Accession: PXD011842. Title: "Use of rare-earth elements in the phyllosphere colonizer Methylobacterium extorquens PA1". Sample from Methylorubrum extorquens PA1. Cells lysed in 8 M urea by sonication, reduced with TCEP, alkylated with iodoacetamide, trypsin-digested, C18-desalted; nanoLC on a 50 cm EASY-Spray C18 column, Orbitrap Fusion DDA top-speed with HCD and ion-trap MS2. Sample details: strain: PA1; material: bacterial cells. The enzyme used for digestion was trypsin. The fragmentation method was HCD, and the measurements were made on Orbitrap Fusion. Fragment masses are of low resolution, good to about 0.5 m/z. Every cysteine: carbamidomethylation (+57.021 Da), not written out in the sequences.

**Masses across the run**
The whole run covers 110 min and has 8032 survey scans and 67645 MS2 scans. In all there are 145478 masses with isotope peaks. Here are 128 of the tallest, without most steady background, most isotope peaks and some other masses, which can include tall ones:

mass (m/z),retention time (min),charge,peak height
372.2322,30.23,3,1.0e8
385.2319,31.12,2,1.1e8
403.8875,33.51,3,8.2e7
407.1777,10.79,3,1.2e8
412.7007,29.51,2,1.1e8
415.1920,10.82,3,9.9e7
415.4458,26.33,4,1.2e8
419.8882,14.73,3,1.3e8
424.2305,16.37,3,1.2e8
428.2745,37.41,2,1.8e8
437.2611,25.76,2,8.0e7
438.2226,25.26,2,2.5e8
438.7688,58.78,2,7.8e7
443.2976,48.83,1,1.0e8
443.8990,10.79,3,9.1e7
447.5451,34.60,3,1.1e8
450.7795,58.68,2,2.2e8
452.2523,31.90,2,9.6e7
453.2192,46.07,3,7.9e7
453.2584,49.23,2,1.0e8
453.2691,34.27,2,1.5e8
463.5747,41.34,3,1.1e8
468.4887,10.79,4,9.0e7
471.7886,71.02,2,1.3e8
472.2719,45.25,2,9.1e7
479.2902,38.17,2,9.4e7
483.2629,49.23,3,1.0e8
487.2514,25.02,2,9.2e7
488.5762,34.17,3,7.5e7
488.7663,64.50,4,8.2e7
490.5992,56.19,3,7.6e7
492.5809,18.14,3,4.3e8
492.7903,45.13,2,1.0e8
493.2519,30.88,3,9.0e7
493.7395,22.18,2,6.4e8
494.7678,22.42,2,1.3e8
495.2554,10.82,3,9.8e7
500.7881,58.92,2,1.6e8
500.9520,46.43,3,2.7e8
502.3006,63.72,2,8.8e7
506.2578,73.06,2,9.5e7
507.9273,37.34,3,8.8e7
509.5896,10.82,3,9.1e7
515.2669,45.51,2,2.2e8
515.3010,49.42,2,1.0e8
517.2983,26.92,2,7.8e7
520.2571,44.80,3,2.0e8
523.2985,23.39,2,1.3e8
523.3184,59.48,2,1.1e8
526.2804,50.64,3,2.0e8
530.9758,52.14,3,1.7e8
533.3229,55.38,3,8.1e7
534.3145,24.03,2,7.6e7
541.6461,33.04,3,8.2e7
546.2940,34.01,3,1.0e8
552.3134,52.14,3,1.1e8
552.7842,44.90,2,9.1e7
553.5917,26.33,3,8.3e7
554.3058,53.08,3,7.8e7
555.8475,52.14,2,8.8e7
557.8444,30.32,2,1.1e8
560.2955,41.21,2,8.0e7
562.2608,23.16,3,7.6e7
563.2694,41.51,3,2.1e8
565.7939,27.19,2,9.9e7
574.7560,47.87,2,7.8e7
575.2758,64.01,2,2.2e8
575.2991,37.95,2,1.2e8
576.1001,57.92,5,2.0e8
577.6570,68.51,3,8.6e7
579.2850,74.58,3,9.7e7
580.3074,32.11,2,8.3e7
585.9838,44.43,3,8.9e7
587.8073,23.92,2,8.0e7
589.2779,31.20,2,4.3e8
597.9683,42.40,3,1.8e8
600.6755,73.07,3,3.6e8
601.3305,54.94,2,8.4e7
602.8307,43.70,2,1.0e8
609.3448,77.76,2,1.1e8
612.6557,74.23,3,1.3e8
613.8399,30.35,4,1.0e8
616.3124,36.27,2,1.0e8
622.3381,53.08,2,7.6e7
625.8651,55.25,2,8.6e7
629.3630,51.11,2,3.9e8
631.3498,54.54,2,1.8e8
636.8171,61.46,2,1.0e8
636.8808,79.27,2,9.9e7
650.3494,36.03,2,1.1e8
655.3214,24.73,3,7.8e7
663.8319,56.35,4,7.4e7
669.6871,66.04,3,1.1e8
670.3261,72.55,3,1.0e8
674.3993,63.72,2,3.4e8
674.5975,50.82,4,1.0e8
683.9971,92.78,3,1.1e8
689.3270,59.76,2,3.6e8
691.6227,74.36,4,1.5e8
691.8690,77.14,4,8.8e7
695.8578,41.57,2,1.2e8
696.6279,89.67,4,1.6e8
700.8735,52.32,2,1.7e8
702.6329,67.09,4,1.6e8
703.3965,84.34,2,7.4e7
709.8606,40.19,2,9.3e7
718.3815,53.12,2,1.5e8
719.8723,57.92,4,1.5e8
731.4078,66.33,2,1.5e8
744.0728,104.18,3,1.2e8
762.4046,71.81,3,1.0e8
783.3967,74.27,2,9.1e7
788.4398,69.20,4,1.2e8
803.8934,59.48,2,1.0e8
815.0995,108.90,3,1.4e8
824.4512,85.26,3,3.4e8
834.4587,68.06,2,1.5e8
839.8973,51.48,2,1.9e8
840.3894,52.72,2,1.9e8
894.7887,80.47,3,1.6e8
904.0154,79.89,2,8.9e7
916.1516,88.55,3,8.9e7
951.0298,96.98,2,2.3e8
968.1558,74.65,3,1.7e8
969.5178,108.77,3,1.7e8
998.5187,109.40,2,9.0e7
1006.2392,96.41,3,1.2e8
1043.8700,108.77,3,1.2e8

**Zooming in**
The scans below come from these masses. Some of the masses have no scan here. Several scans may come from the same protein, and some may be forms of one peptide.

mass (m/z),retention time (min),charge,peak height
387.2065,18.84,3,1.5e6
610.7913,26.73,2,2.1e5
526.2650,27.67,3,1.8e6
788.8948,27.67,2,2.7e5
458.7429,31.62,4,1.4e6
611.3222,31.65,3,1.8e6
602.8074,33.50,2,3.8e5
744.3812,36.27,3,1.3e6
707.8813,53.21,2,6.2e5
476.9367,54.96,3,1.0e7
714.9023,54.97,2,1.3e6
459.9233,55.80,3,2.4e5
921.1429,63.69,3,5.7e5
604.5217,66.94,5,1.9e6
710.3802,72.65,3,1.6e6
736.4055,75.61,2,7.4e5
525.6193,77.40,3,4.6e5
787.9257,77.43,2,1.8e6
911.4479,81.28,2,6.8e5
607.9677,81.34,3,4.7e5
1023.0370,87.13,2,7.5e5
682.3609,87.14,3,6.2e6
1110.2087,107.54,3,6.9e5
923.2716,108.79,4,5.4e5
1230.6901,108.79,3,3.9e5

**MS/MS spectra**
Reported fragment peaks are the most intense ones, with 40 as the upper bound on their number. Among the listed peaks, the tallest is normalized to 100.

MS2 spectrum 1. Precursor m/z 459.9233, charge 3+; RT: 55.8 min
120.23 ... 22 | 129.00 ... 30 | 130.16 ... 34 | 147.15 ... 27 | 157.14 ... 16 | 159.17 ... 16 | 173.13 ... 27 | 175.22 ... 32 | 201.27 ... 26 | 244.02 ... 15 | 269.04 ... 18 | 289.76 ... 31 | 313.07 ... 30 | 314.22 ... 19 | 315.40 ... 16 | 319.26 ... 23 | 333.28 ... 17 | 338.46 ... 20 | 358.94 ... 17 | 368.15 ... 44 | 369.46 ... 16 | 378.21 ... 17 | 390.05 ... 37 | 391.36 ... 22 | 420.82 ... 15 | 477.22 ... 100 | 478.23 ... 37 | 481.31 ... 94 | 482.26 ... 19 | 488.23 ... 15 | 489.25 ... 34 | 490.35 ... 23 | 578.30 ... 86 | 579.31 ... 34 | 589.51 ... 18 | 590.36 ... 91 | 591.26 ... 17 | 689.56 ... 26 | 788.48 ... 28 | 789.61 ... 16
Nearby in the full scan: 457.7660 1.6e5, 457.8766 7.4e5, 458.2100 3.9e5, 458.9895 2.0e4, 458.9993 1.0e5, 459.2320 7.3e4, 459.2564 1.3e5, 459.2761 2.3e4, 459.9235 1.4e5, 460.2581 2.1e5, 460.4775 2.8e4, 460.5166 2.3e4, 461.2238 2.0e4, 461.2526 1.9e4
Shortlist:
1) MHVLPPLLSGGEK	high
Matched peaks:
120.23 ... 22 unknown | 129.00 ... 30 unknown | 130.16 ... 34 unknown | 147.15 ... 27 y1+ | 157.14 ... 16 unknown | 159.17 ... 16 unknown | 173.13 ... 27 unknown | 175.22 ... 32 unknown | 201.27 ... 26 unknown | 244.02 ... 15 unknown | 269.04 ... 18 b2+ | 289.76 ... 31 b5++ | 313.07 ... 30 unknown | 314.22 ... 19 unknown | 315.40 ... 16 unknown | 319.26 ... 23 unknown | 333.28 ... 17 y3+ | 338.46 ... 20 b6++ | 358.94 ... 17 unknown | 368.15 ... 44 b3+ | 369.46 ... 16 unknown | 378.21 ... 17 unknown | 390.05 ... 37 y4+ | 391.36 ... 22 unknown | 420.82 ... 15 unknown | 477.22 ... 100 y5+ | 478.23 ... 37 y5+ isotope | 481.31 ... 94 b4+ | 482.26 ... 19 b4+ isotope | 488.23 ... 15 unknown | 489.25 ... 34 unknown | 490.35 ... 23 unknown | 578.30 ... 86 b5+ | 579.31 ... 34 b5+ isotope | 589.51 ... 18 unknown | 590.36 ... 91 y6+ | 591.26 ... 17 y6+ isotope | 689.56 ... 26 unknown | 788.48 ... 28 b7+ | 789.61 ... 16 b7+ isotope

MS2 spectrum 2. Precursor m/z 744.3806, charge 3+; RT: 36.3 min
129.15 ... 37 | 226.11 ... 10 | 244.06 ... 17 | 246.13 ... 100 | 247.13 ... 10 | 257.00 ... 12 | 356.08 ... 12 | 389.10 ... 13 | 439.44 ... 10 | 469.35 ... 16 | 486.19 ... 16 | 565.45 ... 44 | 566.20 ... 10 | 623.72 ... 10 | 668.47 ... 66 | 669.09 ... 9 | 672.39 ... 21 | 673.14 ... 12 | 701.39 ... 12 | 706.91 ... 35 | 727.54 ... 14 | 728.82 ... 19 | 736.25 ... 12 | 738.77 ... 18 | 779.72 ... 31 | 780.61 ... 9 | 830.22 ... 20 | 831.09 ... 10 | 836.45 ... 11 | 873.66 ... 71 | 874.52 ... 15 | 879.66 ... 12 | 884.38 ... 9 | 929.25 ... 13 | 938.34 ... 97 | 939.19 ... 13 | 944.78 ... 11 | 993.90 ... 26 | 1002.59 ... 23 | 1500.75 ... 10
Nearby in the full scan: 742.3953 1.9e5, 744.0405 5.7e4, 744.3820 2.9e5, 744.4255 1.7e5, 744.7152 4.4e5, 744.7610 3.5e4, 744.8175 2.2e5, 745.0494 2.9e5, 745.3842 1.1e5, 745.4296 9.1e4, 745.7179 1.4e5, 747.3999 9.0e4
Shortlist:
1) IDKESTTIVDGAGDRAQIDAR	high
Matched peaks:
129.15 ... 37 unknown | 226.11 ... 10 unknown | 244.06 ... 17 b4++ | 246.13 ... 100 y2+ | 247.13 ... 10 unknown | 257.00 ... 12 unknown | 356.08 ... 12 unknown | 389.10 ... 13 unknown | 439.44 ... 10 unknown | 469.35 ... 16 b4-NH3+ | 486.19 ... 16 b4+ | 565.45 ... 44 y11++ | 566.20 ... 10 unknown | 623.72 ... 10 unknown | 668.47 ... 66 y19+++ | 669.09 ... 9 unknown | 672.39 ... 21 y13++ | 673.14 ... 12 y6+ | 701.39 ... 12 unknown | 706.91 ... 35 y20+++ | 727.54 ... 14 unknown | 728.82 ... 19 y14++ | 736.25 ... 12 unknown | 738.77 ... 18 prec-H2O+++ | 779.72 ... 31 y15++ or b15++ | 780.61 ... 9 unknown | 830.22 ... 20 y16++ | 831.09 ... 10 unknown | 836.45 ... 11 unknown | 873.66 ... 71 y17++ | 874.52 ... 15 unknown | 879.66 ... 12 b17++ | 884.38 ... 9 unknown | 929.25 ... 13 unknown | 938.34 ... 97 y18++ | 939.19 ... 13 unknown | 944.78 ... 11 unknown | 993.90 ... 26 unknown | 1002.59 ... 23 unknown | 1500.75 ... 10 unknown

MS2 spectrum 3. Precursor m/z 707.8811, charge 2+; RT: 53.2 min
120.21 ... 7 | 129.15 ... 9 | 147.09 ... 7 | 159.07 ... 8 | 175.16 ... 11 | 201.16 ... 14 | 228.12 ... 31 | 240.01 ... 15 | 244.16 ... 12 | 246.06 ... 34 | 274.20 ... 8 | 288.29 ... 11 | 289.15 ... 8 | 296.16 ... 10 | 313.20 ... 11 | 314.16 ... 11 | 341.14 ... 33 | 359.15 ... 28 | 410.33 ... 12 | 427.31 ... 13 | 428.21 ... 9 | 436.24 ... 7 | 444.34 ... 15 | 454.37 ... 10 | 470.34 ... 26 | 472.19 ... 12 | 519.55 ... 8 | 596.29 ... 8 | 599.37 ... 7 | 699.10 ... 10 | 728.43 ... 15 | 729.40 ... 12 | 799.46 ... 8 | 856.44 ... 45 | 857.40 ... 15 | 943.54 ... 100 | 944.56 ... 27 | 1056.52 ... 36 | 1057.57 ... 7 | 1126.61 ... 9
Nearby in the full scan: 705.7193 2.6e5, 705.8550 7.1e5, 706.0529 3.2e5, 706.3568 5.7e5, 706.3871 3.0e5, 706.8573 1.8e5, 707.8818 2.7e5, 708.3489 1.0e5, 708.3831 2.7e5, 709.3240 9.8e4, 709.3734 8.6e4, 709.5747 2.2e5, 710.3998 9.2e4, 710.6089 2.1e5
Shortlist:
1) TGSLLSGAEEPVVR	high
Matched peaks:
120.21 ... 7 unknown | 129.15 ... 9 unknown | 147.09 ... 7 unknown | 159.07 ... 8 b2+ | 175.16 ... 11 y1+ | 201.16 ... 14 unknown | 228.12 ... 31 b3-H2O+ | 240.01 ... 15 unknown | 244.16 ... 12 unknown | 246.06 ... 34 b3+ | 274.20 ... 8 y2+ | 288.29 ... 11 unknown | 289.15 ... 8 unknown | 296.16 ... 10 unknown | 313.20 ... 11 unknown | 314.16 ... 11 unknown | 341.14 ... 33 b4-H2O+ | 359.15 ... 28 b4+ | 410.33 ... 12 unknown | 427.31 ... 13 unknown | 428.21 ... 9 unknown | 436.24 ... 7 unknown | 444.34 ... 15 a5+ | 454.37 ... 10 b5-H2O+ | 470.34 ... 26 y4+ | 472.19 ... 12 b5+ or y9++ | 519.55 ... 8 unknown | 596.29 ... 8 unknown | 599.37 ... 7 y5+ | 699.10 ... 10 prec-H2O++ | 728.43 ... 15 y6+ | 729.40 ... 12 unknown | 799.46 ... 8 y7+ | 856.44 ... 45 y8+ | 857.40 ... 15 y8+ isotope | 943.54 ... 100 y9+ | 944.56 ... 27 y9+ isotope | 1056.52 ... 36 y10+ | 1057.57 ... 7 y10+ isotope | 1126.61 ... 9 unknown

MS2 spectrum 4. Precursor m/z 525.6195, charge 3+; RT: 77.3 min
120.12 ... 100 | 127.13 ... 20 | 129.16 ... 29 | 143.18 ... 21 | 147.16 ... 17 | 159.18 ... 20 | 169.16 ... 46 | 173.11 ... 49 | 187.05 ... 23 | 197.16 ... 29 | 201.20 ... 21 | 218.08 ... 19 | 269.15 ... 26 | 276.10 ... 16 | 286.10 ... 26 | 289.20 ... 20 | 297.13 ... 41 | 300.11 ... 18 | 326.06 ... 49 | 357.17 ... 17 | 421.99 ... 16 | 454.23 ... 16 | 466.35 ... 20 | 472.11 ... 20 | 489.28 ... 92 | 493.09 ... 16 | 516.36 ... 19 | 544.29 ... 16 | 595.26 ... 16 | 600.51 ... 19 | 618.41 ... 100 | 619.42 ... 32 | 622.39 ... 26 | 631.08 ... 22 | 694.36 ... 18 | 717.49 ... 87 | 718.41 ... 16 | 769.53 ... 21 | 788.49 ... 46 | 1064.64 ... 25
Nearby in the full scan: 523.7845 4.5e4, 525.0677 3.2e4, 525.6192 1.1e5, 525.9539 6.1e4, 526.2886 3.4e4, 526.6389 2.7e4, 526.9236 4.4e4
Shortlist:
1) AGSVPVEFAVESLAAK	high
Matched peaks:
120.12 ... 100 immonium F | 127.13 ... 20 unknown | 129.16 ... 29 b2+ | 143.18 ... 21 unknown | 147.16 ... 17 y1+ | 159.18 ... 20 unknown | 169.16 ... 46 unknown | 173.11 ... 49 unknown | 187.05 ... 23 unknown | 197.16 ... 29 unknown | 201.20 ... 21 y2-NH3+ | 218.08 ... 19 y2+ | 269.15 ... 26 unknown | 276.10 ... 16 unknown | 286.10 ... 26 unknown | 289.20 ... 20 y3+ | 297.13 ... 41 b4-H2O+ | 300.11 ... 18 unknown | 326.06 ... 49 unknown | 357.17 ... 17 unknown | 421.99 ... 16 unknown | 454.23 ... 16 unknown | 466.35 ... 20 unknown | 472.11 ... 20 unknown | 489.28 ... 92 y5+ | 493.09 ... 16 unknown | 516.36 ... 19 unknown | 544.29 ... 16 unknown | 595.26 ... 16 unknown | 600.51 ... 19 unknown | 618.41 ... 100 y6+ | 619.42 ... 32 y6+ isotope | 622.39 ... 26 unknown | 631.08 ... 22 y12++ | 694.36 ... 18 unknown | 717.49 ... 87 y7+ | 718.41 ... 16 y7+ isotope | 769.53 ... 21 unknown | 788.49 ... 46 y8+ | 1064.64 ... 25 y10+

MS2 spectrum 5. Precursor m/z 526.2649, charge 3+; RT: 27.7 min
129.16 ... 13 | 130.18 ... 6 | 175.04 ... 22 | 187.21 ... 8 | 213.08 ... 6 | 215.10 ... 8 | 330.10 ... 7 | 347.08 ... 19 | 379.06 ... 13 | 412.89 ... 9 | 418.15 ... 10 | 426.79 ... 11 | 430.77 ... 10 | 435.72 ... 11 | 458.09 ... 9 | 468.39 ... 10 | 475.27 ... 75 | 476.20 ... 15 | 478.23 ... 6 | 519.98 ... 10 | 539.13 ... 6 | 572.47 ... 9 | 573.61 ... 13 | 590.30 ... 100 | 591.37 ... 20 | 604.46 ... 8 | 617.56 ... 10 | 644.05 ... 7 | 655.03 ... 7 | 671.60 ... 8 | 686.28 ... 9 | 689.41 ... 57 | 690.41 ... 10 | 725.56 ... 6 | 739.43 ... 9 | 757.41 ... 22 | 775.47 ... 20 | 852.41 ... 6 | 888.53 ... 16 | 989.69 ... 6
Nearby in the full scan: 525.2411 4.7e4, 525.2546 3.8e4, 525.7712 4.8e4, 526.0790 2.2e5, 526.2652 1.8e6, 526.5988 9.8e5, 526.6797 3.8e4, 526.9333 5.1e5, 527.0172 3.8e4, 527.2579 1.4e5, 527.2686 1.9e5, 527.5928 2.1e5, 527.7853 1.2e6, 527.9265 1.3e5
Shortlist:
1) IDKESTTIVDGAGDR	high
Matched peaks:
129.16 ... 13 unknown | 130.18 ... 6 unknown | 175.04 ... 22 y1+ | 187.21 ... 8 unknown | 213.08 ... 6 unknown | 215.10 ... 8 unknown | 330.10 ... 7 y3-NH3+ | 347.08 ... 19 y3+ | 379.06 ... 13 unknown | 412.89 ... 9 unknown | 418.15 ... 10 y4+ | 426.79 ... 11 unknown | 430.77 ... 10 unknown | 435.72 ... 11 b8-H2O++ | 458.09 ... 9 unknown | 468.39 ... 10 b4-H2O+ | 475.27 ... 75 y5+ | 476.20 ... 15 y5+ isotope | 478.23 ... 6 unknown | 519.98 ... 10 unknown | 539.13 ... 6 unknown | 572.47 ... 9 unknown | 573.61 ... 13 unknown | 590.30 ... 100 y6+ | 591.37 ... 20 y6+ isotope | 604.46 ... 8 unknown | 617.56 ... 10 unknown | 644.05 ... 7 unknown | 655.03 ... 7 unknown | 671.60 ... 8 unknown | 686.28 ... 9 unknown | 689.41 ... 57 y7+ | 690.41 ... 10 y7+ isotope | 725.56 ... 6 unknown | 739.43 ... 9 unknown | 757.41 ... 22 b7-H2O+ | 775.47 ... 20 b7+ | 852.41 ... 6 unknown | 888.53 ... 16 b8+ | 989.69 ... 6 unknown

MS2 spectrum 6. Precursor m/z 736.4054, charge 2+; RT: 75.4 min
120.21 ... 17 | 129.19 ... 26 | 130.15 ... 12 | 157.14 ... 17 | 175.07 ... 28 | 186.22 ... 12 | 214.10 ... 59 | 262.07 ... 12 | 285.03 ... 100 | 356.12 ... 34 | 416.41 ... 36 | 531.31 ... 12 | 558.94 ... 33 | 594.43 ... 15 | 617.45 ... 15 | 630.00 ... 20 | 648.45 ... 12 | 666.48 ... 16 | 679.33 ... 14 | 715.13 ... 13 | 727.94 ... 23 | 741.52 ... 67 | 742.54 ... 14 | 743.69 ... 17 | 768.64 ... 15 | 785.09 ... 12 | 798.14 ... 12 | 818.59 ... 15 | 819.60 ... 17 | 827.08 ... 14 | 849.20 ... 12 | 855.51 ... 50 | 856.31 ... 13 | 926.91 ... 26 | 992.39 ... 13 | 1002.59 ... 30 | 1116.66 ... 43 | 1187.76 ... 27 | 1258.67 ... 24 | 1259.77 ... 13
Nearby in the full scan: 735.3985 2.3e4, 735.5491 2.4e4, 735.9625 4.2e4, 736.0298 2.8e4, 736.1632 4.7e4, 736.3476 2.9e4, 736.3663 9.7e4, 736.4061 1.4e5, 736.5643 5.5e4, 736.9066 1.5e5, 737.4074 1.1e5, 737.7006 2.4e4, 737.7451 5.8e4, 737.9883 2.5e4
Shortlist:
1) (+43.01)-AVAANFNPLDLKR	fairly high
Matched peaks:
120.21 ... 17 immonium F | 129.19 ... 26 unknown | 130.15 ... 12 unknown | 157.14 ... 17 y1-H2O+ | 175.07 ... 28 y1+ | 186.22 ... 12 a2+ | 214.10 ... 59 b2+ | 262.07 ... 12 unknown | 285.03 ... 100 b3+ | 356.12 ... 34 b4+ | 416.41 ... 36 y3+ | 531.31 ... 12 y4+ | 558.94 ... 33 y9++ | 594.43 ... 15 y10++ | 617.45 ... 15 b6+ | 630.00 ... 20 y11++ | 648.45 ... 12 unknown | 666.48 ... 16 unknown | 679.33 ... 14 y12++ | 715.13 ... 13 unknown | 727.94 ... 23 unknown | 741.52 ... 67 y6+ | 742.54 ... 14 y6+ isotope | 743.69 ... 17 unknown | 768.64 ... 15 unknown | 785.09 ... 12 unknown | 798.14 ... 12 unknown | 818.59 ... 15 unknown | 819.60 ... 17 unknown | 827.08 ... 14 unknown | 849.20 ... 12 unknown | 855.51 ... 50 y7+ | 856.31 ... 13 unknown | 926.91 ... 26 unknown | 992.39 ... 13 unknown | 1002.59 ... 30 y8+ | 1116.66 ... 43 y9+ | 1187.76 ... 27 y10+ | 1258.67 ... 24 y11+ | 1259.77 ... 13 y11+ isotope

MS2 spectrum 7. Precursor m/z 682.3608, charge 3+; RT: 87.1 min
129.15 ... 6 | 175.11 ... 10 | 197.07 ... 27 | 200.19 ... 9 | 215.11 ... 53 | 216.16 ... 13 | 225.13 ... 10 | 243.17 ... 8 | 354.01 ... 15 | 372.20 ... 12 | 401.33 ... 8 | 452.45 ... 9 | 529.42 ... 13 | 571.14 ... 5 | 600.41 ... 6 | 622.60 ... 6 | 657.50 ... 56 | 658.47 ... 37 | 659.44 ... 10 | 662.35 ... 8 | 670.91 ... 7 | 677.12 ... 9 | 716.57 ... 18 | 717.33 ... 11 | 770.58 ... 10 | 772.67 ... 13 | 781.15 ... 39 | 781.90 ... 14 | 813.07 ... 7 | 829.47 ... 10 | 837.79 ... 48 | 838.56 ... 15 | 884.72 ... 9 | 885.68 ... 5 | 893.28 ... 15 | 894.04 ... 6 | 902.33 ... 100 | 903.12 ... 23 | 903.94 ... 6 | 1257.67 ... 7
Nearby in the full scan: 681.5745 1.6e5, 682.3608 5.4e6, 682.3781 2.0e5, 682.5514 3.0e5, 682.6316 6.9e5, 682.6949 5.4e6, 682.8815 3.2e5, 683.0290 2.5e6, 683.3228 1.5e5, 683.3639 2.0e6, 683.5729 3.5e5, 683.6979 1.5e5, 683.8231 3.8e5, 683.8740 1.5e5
Shortlist:
1) EIELEDRFENLGAQLLR	high
Matched peaks:
129.15 ... 6 unknown | 175.11 ... 10 y1+ | 197.07 ... 27 unknown | 200.19 ... 9 unknown | 215.11 ... 53 a2+ | 216.16 ... 13 unknown | 225.13 ... 10 b2-H2O+ | 243.17 ... 8 b2+ | 354.01 ... 15 unknown | 372.20 ... 12 b3+ | 401.33 ... 8 y3+ | 452.45 ... 9 unknown | 529.42 ... 13 y4+ | 571.14 ... 5 unknown | 600.41 ... 6 y5+ | 622.60 ... 6 unknown | 657.50 ... 56 y6+ | 658.47 ... 37 unknown | 659.44 ... 10 unknown | 662.35 ... 8 unknown | 670.91 ... 7 unknown | 677.12 ... 9 unknown | 716.57 ... 18 y12++ | 717.33 ... 11 unknown | 770.58 ... 10 y7+ | 772.67 ... 13 unknown | 781.15 ... 39 y13++ | 781.90 ... 14 unknown | 813.07 ... 7 unknown | 829.47 ... 10 unknown | 837.79 ... 48 y14++ | 838.56 ... 15 unknown | 884.72 ... 9 y8+ | 885.68 ... 5 y8+ isotope | 893.28 ... 15 y15-H2O++ | 894.04 ... 6 unknown | 902.33 ... 100 y15++ | 903.12 ... 23 unknown | 903.94 ... 6 unknown | 1257.67 ... 7 b10-H2O+

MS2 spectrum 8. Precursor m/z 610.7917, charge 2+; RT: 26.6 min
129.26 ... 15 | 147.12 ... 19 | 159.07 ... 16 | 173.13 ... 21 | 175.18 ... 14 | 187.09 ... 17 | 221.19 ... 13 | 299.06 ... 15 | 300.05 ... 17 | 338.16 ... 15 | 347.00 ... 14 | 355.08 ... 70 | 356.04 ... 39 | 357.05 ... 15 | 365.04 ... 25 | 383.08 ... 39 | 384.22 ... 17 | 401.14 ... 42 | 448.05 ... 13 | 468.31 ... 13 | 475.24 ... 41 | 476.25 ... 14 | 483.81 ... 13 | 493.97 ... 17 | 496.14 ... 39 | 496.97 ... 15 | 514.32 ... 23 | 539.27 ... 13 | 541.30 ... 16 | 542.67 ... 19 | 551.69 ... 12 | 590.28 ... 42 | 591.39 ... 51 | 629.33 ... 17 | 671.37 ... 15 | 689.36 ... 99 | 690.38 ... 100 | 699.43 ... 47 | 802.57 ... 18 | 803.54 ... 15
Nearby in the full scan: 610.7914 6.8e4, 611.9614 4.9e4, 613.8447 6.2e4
Relative to scan 5, this peptide measures about 356.20 Da lighter. Recurring here: that scan's y1+, y3+, y5+, y6+ and y7+.
Shortlist:
1) ESTTIVDGAGDR	high
Matched peaks:
129.26 ... 15 unknown | 147.12 ... 19 unknown | 159.07 ... 16 unknown | 173.13 ... 21 unknown | 175.18 ... 14 y1+ | 187.09 ... 17 unknown | 221.19 ... 13 unknown | 299.06 ... 15 unknown | 300.05 ... 17 b3-H2O+ | 338.16 ... 15 unknown | 347.00 ... 14 y3+ | 355.08 ... 70 unknown | 356.04 ... 39 unknown | 357.05 ... 15 unknown | 365.04 ... 25 unknown | 383.08 ... 39 unknown | 384.22 ... 17 unknown | 401.14 ... 42 b4-H2O+ | 448.05 ... 13 unknown | 468.31 ... 13 unknown | 475.24 ... 41 y5+ | 476.25 ... 14 y5+ isotope | 483.81 ... 13 unknown | 493.97 ... 17 unknown | 496.14 ... 39 unknown | 496.97 ... 15 unknown | 514.32 ... 23 b5-H2O+ | 539.27 ... 13 unknown | 541.30 ... 16 unknown | 542.67 ... 19 unknown | 551.69 ... 12 unknown | 590.28 ... 42 y6+ | 591.39 ... 51 unknown | 629.33 ... 17 unknown | 671.37 ... 15 y7-H2O+ | 689.36 ... 99 y7+ | 690.38 ... 100 unknown | 699.43 ... 47 unknown | 802.57 ... 18 y8+ | 803.54 ... 15 unknown

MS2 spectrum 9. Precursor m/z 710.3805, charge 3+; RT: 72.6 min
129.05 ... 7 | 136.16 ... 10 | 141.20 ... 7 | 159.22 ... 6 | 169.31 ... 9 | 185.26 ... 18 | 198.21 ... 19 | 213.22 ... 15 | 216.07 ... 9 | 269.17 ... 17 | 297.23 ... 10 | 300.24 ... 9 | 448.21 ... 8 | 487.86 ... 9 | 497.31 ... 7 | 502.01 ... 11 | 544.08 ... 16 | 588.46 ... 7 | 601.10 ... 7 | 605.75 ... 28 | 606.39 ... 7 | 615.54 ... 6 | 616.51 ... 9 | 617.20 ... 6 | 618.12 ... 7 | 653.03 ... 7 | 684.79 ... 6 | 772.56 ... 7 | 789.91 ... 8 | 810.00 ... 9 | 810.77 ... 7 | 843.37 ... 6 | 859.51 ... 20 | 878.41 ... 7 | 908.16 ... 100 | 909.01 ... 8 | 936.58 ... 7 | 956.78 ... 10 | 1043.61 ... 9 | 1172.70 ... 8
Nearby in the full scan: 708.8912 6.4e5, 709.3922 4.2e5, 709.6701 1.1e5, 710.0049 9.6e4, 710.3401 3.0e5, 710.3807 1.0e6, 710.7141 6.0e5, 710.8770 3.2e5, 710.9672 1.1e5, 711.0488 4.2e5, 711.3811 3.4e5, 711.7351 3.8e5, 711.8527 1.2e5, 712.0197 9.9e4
Relative to scan 4, the neutral mass is about 554.28 Da heavier. Shared peaks include scan 4's b2+. Shifted by that mass, divided by the ion's charge: scan 4's y2+ to 772.56 (y7+ here), y3+ to 843.37 (y8+ here), y5+ to 1043.61 (y10+ here), y6+ to 1172.70 (y11+ here), y12++ to 908.16 (y17++ here).
Shortlist:
1) AGSVPVEFAVESLAAKAPETR	high
Matched peaks:
129.05 ... 7 b2+ | 136.16 ... 10 unknown | 141.20 ... 7 unknown | 159.22 ... 6 unknown | 169.31 ... 9 unknown | 185.26 ... 18 unknown | 198.21 ... 19 b3-H2O+ | 213.22 ... 15 unknown | 216.07 ... 9 b3+ | 269.17 ... 17 unknown | 297.23 ... 10 b4-H2O+ | 300.24 ... 9 unknown | 448.21 ... 8 unknown | 487.86 ... 9 unknown | 497.31 ... 7 y14+++ | 502.01 ... 11 y4+ | 544.08 ... 16 b11++ | 588.46 ... 7 unknown | 601.10 ... 7 unknown | 605.75 ... 28 y17+++ | 606.39 ... 7 unknown | 615.54 ... 6 unknown | 616.51 ... 9 unknown | 617.20 ... 6 unknown | 618.12 ... 7 unknown | 653.03 ... 7 unknown | 684.79 ... 6 unknown | 772.56 ... 7 y7+ | 789.91 ... 8 unknown | 810.00 ... 9 y15++ | 810.77 ... 7 unknown | 843.37 ... 6 y8+ | 859.51 ... 20 y16++ | 878.41 ... 7 unknown | 908.16 ... 100 y17++ | 909.01 ... 8 unknown | 936.58 ... 7 unknown | 956.78 ... 10 y9+ | 1043.61 ... 9 y10+ | 1172.70 ... 8 y11+

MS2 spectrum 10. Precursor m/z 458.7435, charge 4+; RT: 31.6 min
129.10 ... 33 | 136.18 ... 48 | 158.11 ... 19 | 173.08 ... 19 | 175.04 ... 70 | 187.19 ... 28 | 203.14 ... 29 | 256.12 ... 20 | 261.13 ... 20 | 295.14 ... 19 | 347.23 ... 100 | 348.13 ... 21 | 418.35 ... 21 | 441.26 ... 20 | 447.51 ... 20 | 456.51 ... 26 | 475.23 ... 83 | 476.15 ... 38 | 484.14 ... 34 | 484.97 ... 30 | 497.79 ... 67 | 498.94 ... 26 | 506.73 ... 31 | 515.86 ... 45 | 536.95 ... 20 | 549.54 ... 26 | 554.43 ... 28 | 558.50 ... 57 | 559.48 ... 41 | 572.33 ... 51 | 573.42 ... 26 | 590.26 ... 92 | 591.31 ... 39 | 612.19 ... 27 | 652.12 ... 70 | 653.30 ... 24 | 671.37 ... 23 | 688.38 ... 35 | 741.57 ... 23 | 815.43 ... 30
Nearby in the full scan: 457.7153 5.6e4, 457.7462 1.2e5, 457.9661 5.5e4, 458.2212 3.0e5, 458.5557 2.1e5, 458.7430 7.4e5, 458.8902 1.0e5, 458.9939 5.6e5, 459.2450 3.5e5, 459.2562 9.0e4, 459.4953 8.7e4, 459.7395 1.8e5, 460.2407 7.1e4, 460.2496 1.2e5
Against scan 5, this peptide measures about 255.17 Da heavier. Recurring here: scan 5's y1+, y3+, y4+, y5+ and y6+.
Shortlist:
1) VRIDKESTTIVDGAGDR	high
Matched peaks:
129.10 ... 33 unknown | 136.18 ... 48 unknown | 158.11 ... 19 y1-NH3+ | 173.08 ... 19 unknown | 175.04 ... 70 y1+ | 187.19 ... 28 unknown | 203.14 ... 29 unknown | 256.12 ... 20 b2+ | 261.13 ... 20 unknown | 295.14 ... 19 unknown | 347.23 ... 100 y3+ | 348.13 ... 21 unknown | 418.35 ... 21 y4+ | 441.26 ... 20 unknown | 447.51 ... 20 unknown | 456.51 ... 26 unknown | 475.23 ... 83 y5+ | 476.15 ... 38 unknown | 484.14 ... 34 b4+ | 484.97 ... 30 unknown | 497.79 ... 67 unknown | 498.94 ... 26 unknown | 506.73 ... 31 unknown | 515.86 ... 45 b9++ | 536.95 ... 20 unknown | 549.54 ... 26 unknown | 554.43 ... 28 unknown | 558.50 ... 57 unknown | 559.48 ... 41 unknown | 572.33 ... 51 b10++ | 573.42 ... 26 unknown | 590.26 ... 92 y6+ | 591.31 ... 39 y6+ isotope | 612.19 ... 27 b5+ | 652.12 ... 70 unknown | 653.30 ... 24 unknown | 671.37 ... 23 unknown | 688.38 ... 35 unknown | 741.57 ... 23 b6+ | 815.43 ... 30 unknown

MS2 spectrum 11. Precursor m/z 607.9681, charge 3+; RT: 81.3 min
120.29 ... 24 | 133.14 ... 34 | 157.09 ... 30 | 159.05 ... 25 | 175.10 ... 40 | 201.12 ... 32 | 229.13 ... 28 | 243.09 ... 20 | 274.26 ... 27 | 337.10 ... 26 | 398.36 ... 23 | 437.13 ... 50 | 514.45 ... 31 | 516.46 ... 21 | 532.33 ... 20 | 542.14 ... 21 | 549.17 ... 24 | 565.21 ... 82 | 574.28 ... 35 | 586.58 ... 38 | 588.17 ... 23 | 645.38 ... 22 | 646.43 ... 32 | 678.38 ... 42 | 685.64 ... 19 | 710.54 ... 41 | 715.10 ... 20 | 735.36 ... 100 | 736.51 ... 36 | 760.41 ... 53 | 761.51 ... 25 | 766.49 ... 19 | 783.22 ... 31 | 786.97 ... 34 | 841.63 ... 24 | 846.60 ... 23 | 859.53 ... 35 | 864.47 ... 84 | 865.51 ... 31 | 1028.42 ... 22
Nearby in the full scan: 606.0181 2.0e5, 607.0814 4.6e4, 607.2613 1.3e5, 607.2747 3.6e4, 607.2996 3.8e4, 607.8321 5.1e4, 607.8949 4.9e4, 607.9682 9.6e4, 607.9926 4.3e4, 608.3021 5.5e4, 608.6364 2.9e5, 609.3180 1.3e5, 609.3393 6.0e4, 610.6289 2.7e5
Shortlist:
1) TAETELDVVEGLQFDR	high
Matched peaks:
120.29 ... 24 immonium F | 133.14 ... 34 unknown | 157.09 ... 30 y1-H2O+ | 159.05 ... 25 unknown | 175.10 ... 40 y1+ | 201.12 ... 32 unknown | 229.13 ... 28 unknown | 243.09 ... 20 unknown | 274.26 ... 27 a3+ or y4-H2O++ | 337.10 ... 26 unknown | 398.36 ... 23 unknown | 437.13 ... 50 y3+ | 514.45 ... 31 unknown | 516.46 ... 21 unknown | 532.33 ... 20 unknown | 542.14 ... 21 unknown | 549.17 ... 24 unknown | 565.21 ... 82 y4+ | 574.28 ... 35 unknown | 586.58 ... 38 unknown | 588.17 ... 23 unknown | 645.38 ... 22 b6+ | 646.43 ... 32 unknown | 678.38 ... 42 y5+ | 685.64 ... 19 unknown | 710.54 ... 41 y12++ | 715.10 ... 20 unknown | 735.36 ... 100 y6+ | 736.51 ... 36 y6+ isotope | 760.41 ... 53 b7+ | 761.51 ... 25 b7+ isotope | 766.49 ... 19 unknown | 783.22 ... 31 unknown | 786.97 ... 34 unknown | 841.63 ... 24 unknown | 846.60 ... 23 unknown | 859.53 ... 35 b8+ | 864.47 ... 84 y7+ | 865.51 ... 31 y7+ isotope | 1028.42 ... 22 unknown

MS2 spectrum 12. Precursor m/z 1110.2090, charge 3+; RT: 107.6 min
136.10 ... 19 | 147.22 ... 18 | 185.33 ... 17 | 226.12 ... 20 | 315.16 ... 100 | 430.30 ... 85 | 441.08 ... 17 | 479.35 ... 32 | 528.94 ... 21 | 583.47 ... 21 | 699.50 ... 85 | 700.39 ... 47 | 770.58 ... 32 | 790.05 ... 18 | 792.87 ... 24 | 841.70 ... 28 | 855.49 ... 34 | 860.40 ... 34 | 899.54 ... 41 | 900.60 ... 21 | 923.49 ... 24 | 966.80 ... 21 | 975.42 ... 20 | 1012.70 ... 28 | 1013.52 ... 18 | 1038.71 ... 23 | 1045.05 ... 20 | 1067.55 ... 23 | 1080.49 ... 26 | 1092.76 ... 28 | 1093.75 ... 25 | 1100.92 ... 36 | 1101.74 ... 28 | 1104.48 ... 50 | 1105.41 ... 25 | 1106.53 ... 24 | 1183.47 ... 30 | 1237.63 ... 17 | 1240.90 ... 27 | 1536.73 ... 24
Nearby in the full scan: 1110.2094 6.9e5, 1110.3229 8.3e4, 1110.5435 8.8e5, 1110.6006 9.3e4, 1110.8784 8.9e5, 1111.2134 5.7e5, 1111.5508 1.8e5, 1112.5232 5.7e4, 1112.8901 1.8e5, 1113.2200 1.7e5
Shortlist:
1) VIENGSETFGFDAQTETYVDLIEAGIVDPAK	fairly high
Matched peaks:
136.10 ... 19 immonium Y | 147.22 ... 18 y1+ | 185.33 ... 17 a2+ | 226.12 ... 20 unknown | 315.16 ... 100 y3+ | 430.30 ... 85 y4+ | 441.08 ... 17 unknown | 479.35 ... 32 unknown | 528.94 ... 21 unknown | 583.47 ... 21 unknown | 699.50 ... 85 y7+ | 700.39 ... 47 y7+ isotope | 770.58 ... 32 y8+ | 790.05 ... 18 b15-H2O++ | 792.87 ... 24 unknown | 841.70 ... 28 unknown | 855.49 ... 34 unknown | 860.40 ... 34 unknown | 899.54 ... 41 y9+ | 900.60 ... 21 y9+ isotope | 923.49 ... 24 unknown | 966.80 ... 21 unknown | 975.42 ... 20 unknown | 1012.70 ... 28 y10+ | 1013.52 ... 18 y10+ isotope | 1038.71 ... 23 unknown | 1045.05 ... 20 b19++ | 1067.55 ... 23 unknown | 1080.49 ... 26 unknown | 1092.76 ... 28 unknown | 1093.75 ... 25 unknown | 1100.92 ... 36 unknown | 1101.74 ... 28 unknown | 1104.48 ... 50 prec-H2O+++ | 1105.41 ... 25 unknown | 1106.53 ... 24 unknown | 1183.47 ... 30 unknown | 1237.63 ... 17 unknown | 1240.90 ... 27 y12+ | 1536.73 ... 24 unknown

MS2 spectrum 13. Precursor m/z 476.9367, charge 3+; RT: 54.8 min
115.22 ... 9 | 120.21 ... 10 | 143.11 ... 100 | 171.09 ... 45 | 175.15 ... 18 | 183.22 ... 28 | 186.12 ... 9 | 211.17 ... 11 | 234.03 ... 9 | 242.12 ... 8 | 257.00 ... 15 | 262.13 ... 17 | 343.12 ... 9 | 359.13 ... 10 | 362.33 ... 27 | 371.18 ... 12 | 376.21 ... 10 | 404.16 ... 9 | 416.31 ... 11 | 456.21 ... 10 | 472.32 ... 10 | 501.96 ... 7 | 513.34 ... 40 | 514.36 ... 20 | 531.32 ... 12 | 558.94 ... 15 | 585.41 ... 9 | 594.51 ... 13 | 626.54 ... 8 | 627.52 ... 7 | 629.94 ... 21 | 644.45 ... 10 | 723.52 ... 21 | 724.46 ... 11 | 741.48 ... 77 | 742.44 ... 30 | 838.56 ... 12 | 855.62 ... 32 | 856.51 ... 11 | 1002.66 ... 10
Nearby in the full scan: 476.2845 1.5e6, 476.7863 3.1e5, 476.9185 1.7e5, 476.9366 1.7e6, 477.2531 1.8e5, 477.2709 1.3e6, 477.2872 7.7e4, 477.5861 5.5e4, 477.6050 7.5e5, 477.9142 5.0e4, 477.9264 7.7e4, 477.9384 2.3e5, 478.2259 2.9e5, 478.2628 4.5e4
Against scan 6, this peptide measures about 43.01 Da lighter. Shared peaks include that scan's y3+, y4+, y6+, y7+, y8+, y9++, y10++ and y11++. Moved by the same mass: scan 6's b2+ to 171.09, b3+ to 242.12.
Shortlist:
1) AVAANFNPLDLKR	high
Matched peaks:
115.22 ... 9 unknown | 120.21 ... 10 immonium F | 143.11 ... 100 a2+ | 171.09 ... 45 b2+ | 175.15 ... 18 y1+ | 183.22 ... 28 unknown | 186.12 ... 9 unknown | 211.17 ... 11 unknown | 234.03 ... 9 unknown | 242.12 ... 8 b3+ | 257.00 ... 15 unknown | 262.13 ... 17 unknown | 343.12 ... 9 unknown | 359.13 ... 10 unknown | 362.33 ... 27 y6-H2O++ | 371.18 ... 12 y6++ | 376.21 ... 10 unknown | 404.16 ... 9 unknown | 416.31 ... 11 y3+ | 456.21 ... 10 unknown | 472.32 ... 10 unknown | 501.96 ... 7 y8++ | 513.34 ... 40 y4-H2O+ | 514.36 ... 20 unknown | 531.32 ... 12 y4+ | 558.94 ... 15 y9++ | 585.41 ... 9 y10-H2O++ | 594.51 ... 13 y10++ | 626.54 ... 8 unknown | 627.52 ... 7 unknown | 629.94 ... 21 y11++ | 644.45 ... 10 y5+ | 723.52 ... 21 unknown | 724.46 ... 11 unknown | 741.48 ... 77 y6+ | 742.44 ... 30 y6+ isotope | 838.56 ... 12 unknown | 855.62 ... 32 y7+ | 856.51 ... 11 y7+ isotope | 1002.66 ... 10 y8+

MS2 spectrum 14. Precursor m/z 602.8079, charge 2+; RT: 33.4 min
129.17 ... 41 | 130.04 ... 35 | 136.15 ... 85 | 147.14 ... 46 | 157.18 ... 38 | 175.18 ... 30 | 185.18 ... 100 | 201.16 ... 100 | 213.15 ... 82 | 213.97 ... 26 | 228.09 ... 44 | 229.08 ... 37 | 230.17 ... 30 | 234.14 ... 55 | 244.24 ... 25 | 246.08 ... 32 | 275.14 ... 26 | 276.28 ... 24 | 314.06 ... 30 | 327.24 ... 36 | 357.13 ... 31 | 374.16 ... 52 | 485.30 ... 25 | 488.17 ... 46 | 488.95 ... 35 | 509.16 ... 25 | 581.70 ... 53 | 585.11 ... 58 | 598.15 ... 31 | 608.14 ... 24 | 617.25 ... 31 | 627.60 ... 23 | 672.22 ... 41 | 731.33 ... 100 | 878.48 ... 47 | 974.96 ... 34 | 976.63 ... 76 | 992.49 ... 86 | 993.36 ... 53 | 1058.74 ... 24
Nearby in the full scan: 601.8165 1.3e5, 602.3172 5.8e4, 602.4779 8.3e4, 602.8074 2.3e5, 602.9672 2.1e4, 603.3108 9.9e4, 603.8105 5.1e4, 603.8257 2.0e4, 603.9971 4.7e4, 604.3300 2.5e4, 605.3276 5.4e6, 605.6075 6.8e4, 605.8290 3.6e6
Shortlist:
1) LVNFNNEGAAR	high
Matched peaks:
129.17 ... 41 unknown | 130.04 ... 35 unknown | 136.15 ... 85 unknown | 147.14 ... 46 unknown | 157.18 ... 38 y1-H2O+ | 175.18 ... 30 y1+ | 185.18 ... 100 a2+ | 201.16 ... 100 unknown | 213.15 ... 82 b2+ | 213.97 ... 26 unknown | 228.09 ... 44 y2-H2O+ | 229.08 ... 37 unknown | 230.17 ... 30 unknown | 234.14 ... 55 unknown | 244.24 ... 25 unknown | 246.08 ... 32 y2+ | 275.14 ... 26 unknown | 276.28 ... 24 unknown | 314.06 ... 30 unknown | 327.24 ... 36 b3+ | 357.13 ... 31 unknown | 374.16 ... 52 y4+ | 485.30 ... 25 y5-H2O+ | 488.17 ... 46 unknown | 488.95 ... 35 unknown | 509.16 ... 25 unknown | 581.70 ... 53 unknown | 585.11 ... 58 unknown | 598.15 ... 31 unknown | 608.14 ... 24 unknown | 617.25 ... 31 y6+ | 627.60 ... 23 unknown | 672.22 ... 41 unknown | 731.33 ... 100 y7+ | 878.48 ... 47 y8+ | 974.96 ... 34 unknown | 976.63 ... 76 unknown | 992.49 ... 86 y9+ | 993.36 ... 53 y9+ isotope | 1058.74 ... 24 unknown

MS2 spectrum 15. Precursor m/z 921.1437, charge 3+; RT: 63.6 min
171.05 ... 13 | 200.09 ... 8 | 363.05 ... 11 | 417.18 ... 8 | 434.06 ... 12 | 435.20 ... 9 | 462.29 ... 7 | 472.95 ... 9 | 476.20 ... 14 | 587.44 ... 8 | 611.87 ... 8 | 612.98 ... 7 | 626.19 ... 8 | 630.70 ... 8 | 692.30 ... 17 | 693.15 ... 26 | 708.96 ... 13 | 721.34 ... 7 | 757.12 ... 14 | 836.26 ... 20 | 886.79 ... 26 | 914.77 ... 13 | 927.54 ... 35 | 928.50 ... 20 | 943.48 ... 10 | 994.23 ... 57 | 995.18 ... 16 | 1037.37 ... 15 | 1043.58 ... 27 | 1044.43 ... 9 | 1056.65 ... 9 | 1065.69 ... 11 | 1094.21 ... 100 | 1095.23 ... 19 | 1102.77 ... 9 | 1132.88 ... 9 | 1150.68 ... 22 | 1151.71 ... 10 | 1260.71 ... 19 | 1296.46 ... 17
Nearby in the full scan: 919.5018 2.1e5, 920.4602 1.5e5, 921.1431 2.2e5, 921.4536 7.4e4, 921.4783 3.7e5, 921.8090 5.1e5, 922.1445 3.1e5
Shortlist:
1) VAAGYLTVTNTGTEPDRLTGGAIEAAGR	fairly high
Matched peaks:
171.05 ... 13 b2+ | 200.09 ... 8 unknown | 363.05 ... 11 unknown | 417.18 ... 8 unknown | 434.06 ... 12 unknown | 435.20 ... 9 unknown | 462.29 ... 7 b5+ | 472.95 ... 9 unknown | 476.20 ... 14 unknown | 587.44 ... 8 unknown | 611.87 ... 8 unknown | 612.98 ... 7 unknown | 626.19 ... 8 unknown | 630.70 ... 8 unknown | 692.30 ... 17 y14++ | 693.15 ... 26 unknown | 708.96 ... 13 unknown | 721.34 ... 7 unknown | 757.12 ... 14 y15++ | 836.26 ... 20 y17++ | 886.79 ... 26 y18++ | 914.77 ... 13 unknown | 927.54 ... 35 unknown | 928.50 ... 20 unknown | 943.48 ... 10 y19++ | 994.23 ... 57 y20++ | 995.18 ... 16 unknown | 1037.37 ... 15 unknown | 1043.58 ... 27 y21++ | 1044.43 ... 9 unknown | 1056.65 ... 9 unknown | 1065.69 ... 11 unknown | 1094.21 ... 100 y22++ | 1095.23 ... 19 unknown | 1102.77 ... 9 unknown | 1132.88 ... 9 unknown | 1150.68 ... 22 y23++ | 1151.71 ... 10 unknown | 1260.71 ... 19 y25++ | 1296.46 ... 17 y26++

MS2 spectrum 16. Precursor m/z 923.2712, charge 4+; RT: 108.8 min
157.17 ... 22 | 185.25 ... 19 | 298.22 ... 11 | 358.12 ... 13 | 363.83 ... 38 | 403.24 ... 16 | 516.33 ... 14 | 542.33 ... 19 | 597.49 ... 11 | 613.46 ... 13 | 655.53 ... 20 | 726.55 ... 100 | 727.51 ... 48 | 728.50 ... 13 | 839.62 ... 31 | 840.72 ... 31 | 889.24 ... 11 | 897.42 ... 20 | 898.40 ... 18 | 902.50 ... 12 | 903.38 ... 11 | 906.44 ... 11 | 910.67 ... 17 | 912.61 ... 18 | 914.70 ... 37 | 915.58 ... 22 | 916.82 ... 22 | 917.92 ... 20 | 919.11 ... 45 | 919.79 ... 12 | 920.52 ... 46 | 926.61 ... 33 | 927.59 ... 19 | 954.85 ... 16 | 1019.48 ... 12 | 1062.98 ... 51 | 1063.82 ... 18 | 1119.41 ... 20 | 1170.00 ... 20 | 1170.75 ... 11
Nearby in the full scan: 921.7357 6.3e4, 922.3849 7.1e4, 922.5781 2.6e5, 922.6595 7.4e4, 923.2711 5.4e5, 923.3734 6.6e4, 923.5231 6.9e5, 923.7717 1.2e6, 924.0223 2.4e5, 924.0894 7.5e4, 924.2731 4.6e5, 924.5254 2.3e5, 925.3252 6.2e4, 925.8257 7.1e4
Shortlist:
1) AILEDIAILTNGQTISEDLGIKLENVSLPLLGQAK	high
Matched peaks:
157.17 ... 22 a2+ | 185.25 ... 19 b2+ | 298.22 ... 11 b3+ | 358.12 ... 13 unknown | 363.83 ... 38 y7++ or b7++ | 403.24 ... 16 y4+ | 516.33 ... 14 y5+ | 542.33 ... 19 b5+ | 597.49 ... 11 unknown | 613.46 ... 13 unknown | 655.53 ... 20 b6+ | 726.55 ... 100 y7+ or b7+ | 727.51 ... 48 unknown | 728.50 ... 13 unknown | 839.62 ... 31 y8+ or b8+ | 840.72 ... 31 y16++ | 889.24 ... 11 unknown | 897.42 ... 20 y17++ | 898.40 ... 18 unknown | 902.50 ... 12 unknown | 903.38 ... 11 unknown | 906.44 ... 11 unknown | 910.67 ... 17 unknown | 912.61 ... 18 unknown | 914.70 ... 37 unknown | 915.58 ... 22 unknown | 916.82 ... 22 unknown | 917.92 ... 20 unknown | 919.11 ... 45 prec-H2O++++ | 919.79 ... 12 unknown | 920.52 ... 46 unknown | 926.61 ... 33 y9+ | 927.59 ... 19 y9+ isotope | 954.85 ... 16 y18++ | 1019.48 ... 12 y19++ | 1062.98 ... 51 y20++ | 1063.82 ... 18 unknown | 1119.41 ... 20 y21++ | 1170.00 ... 20 y22++ | 1170.75 ... 11 unknown

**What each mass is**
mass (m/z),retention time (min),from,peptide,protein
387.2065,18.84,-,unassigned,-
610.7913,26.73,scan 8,ESTTIVDGAGDR,groL
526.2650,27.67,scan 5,IDKESTTIVDGAGDR,groL
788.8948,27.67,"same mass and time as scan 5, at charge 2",IDKESTTIVDGAGDR,groL
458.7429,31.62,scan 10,VRIDKESTTIVDGAGDR,groL
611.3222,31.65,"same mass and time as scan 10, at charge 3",VRIDKESTTIVDGAGDR,groL
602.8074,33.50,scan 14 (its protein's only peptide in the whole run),LVNFNNEGAAR,Putative methyl-accepting chemotaxis sensory transducer (A0A2N9ASP1) (rests on one peptide)
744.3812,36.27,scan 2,IDKESTTIVDGAGDRAQIDAR,groL
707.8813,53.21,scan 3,TGSLLSGAEEPVVR,ftsE
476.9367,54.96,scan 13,AVAANFNPLDLKR,groL
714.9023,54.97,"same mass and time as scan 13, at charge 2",AVAANFNPLDLKR,groL
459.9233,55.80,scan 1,MHVLPPLLSGGEK,ftsE
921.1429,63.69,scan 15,VAAGYLTVTNTGTEPDRLTGGAIEAAGR,Copper chaperone PCu(A)C (A0A1S1P7X9)
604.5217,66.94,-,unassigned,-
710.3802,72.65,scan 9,AGSVPVEFAVESLAAKAPETR,Copper chaperone PCu(A)C (A0A1S1P7X9)
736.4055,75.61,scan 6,(+43.01)-AVAANFNPLDLKR,groL
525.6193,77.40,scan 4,AGSVPVEFAVESLAAK,Copper chaperone PCu(A)C (A0A1S1P7X9)
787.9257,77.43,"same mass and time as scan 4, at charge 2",AGSVPVEFAVESLAAK,Copper chaperone PCu(A)C (A0A1S1P7X9)
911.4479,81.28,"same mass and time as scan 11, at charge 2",TAETELDVVEGLQFDR,groL
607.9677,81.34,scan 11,TAETELDVVEGLQFDR,groL
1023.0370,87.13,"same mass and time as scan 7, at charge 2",EIELEDRFENLGAQLLR,groL
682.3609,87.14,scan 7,EIELEDRFENLGAQLLR,groL
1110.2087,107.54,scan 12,VIENGSETFGFDAQTETYVDLIEAGIVDPAK,groL
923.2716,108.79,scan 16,AILEDIAILTNGQTISEDLGIKLENVSLPLLGQAK,groL
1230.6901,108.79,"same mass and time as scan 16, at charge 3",AILEDIAILTNGQTISEDLGIKLENVSLPLLGQAK,groL

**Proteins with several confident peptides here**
- Scans 1 and 3: 2 peptides of Cell division ATP-binding protein FtsE (ftsE, A0A2N9AQ83, Methylorubrum extorquens). These scans cover residues 7-20 and 148-160 of its 237 residues.
- Scans 2, 5, 6, 7, 8, 10, 11, 12, 13 and 16: 9 peptides of Chaperonin GroEL (groL, A0AAX3WAC8, Methylorubrum extorquens). These scans cover residues 59-75, 106-118, 182-197, 287-321, 323-345 and 469-499 of its 540 residues.
- Scans 4, 9 and 15: 3 peptides of Copper chaperone PCu(A)C (BK022_06580, A0A1S1P7X9, Methylorubrum extorquens). These scans cover residues 47-74 and 137-157 of its 174 residues.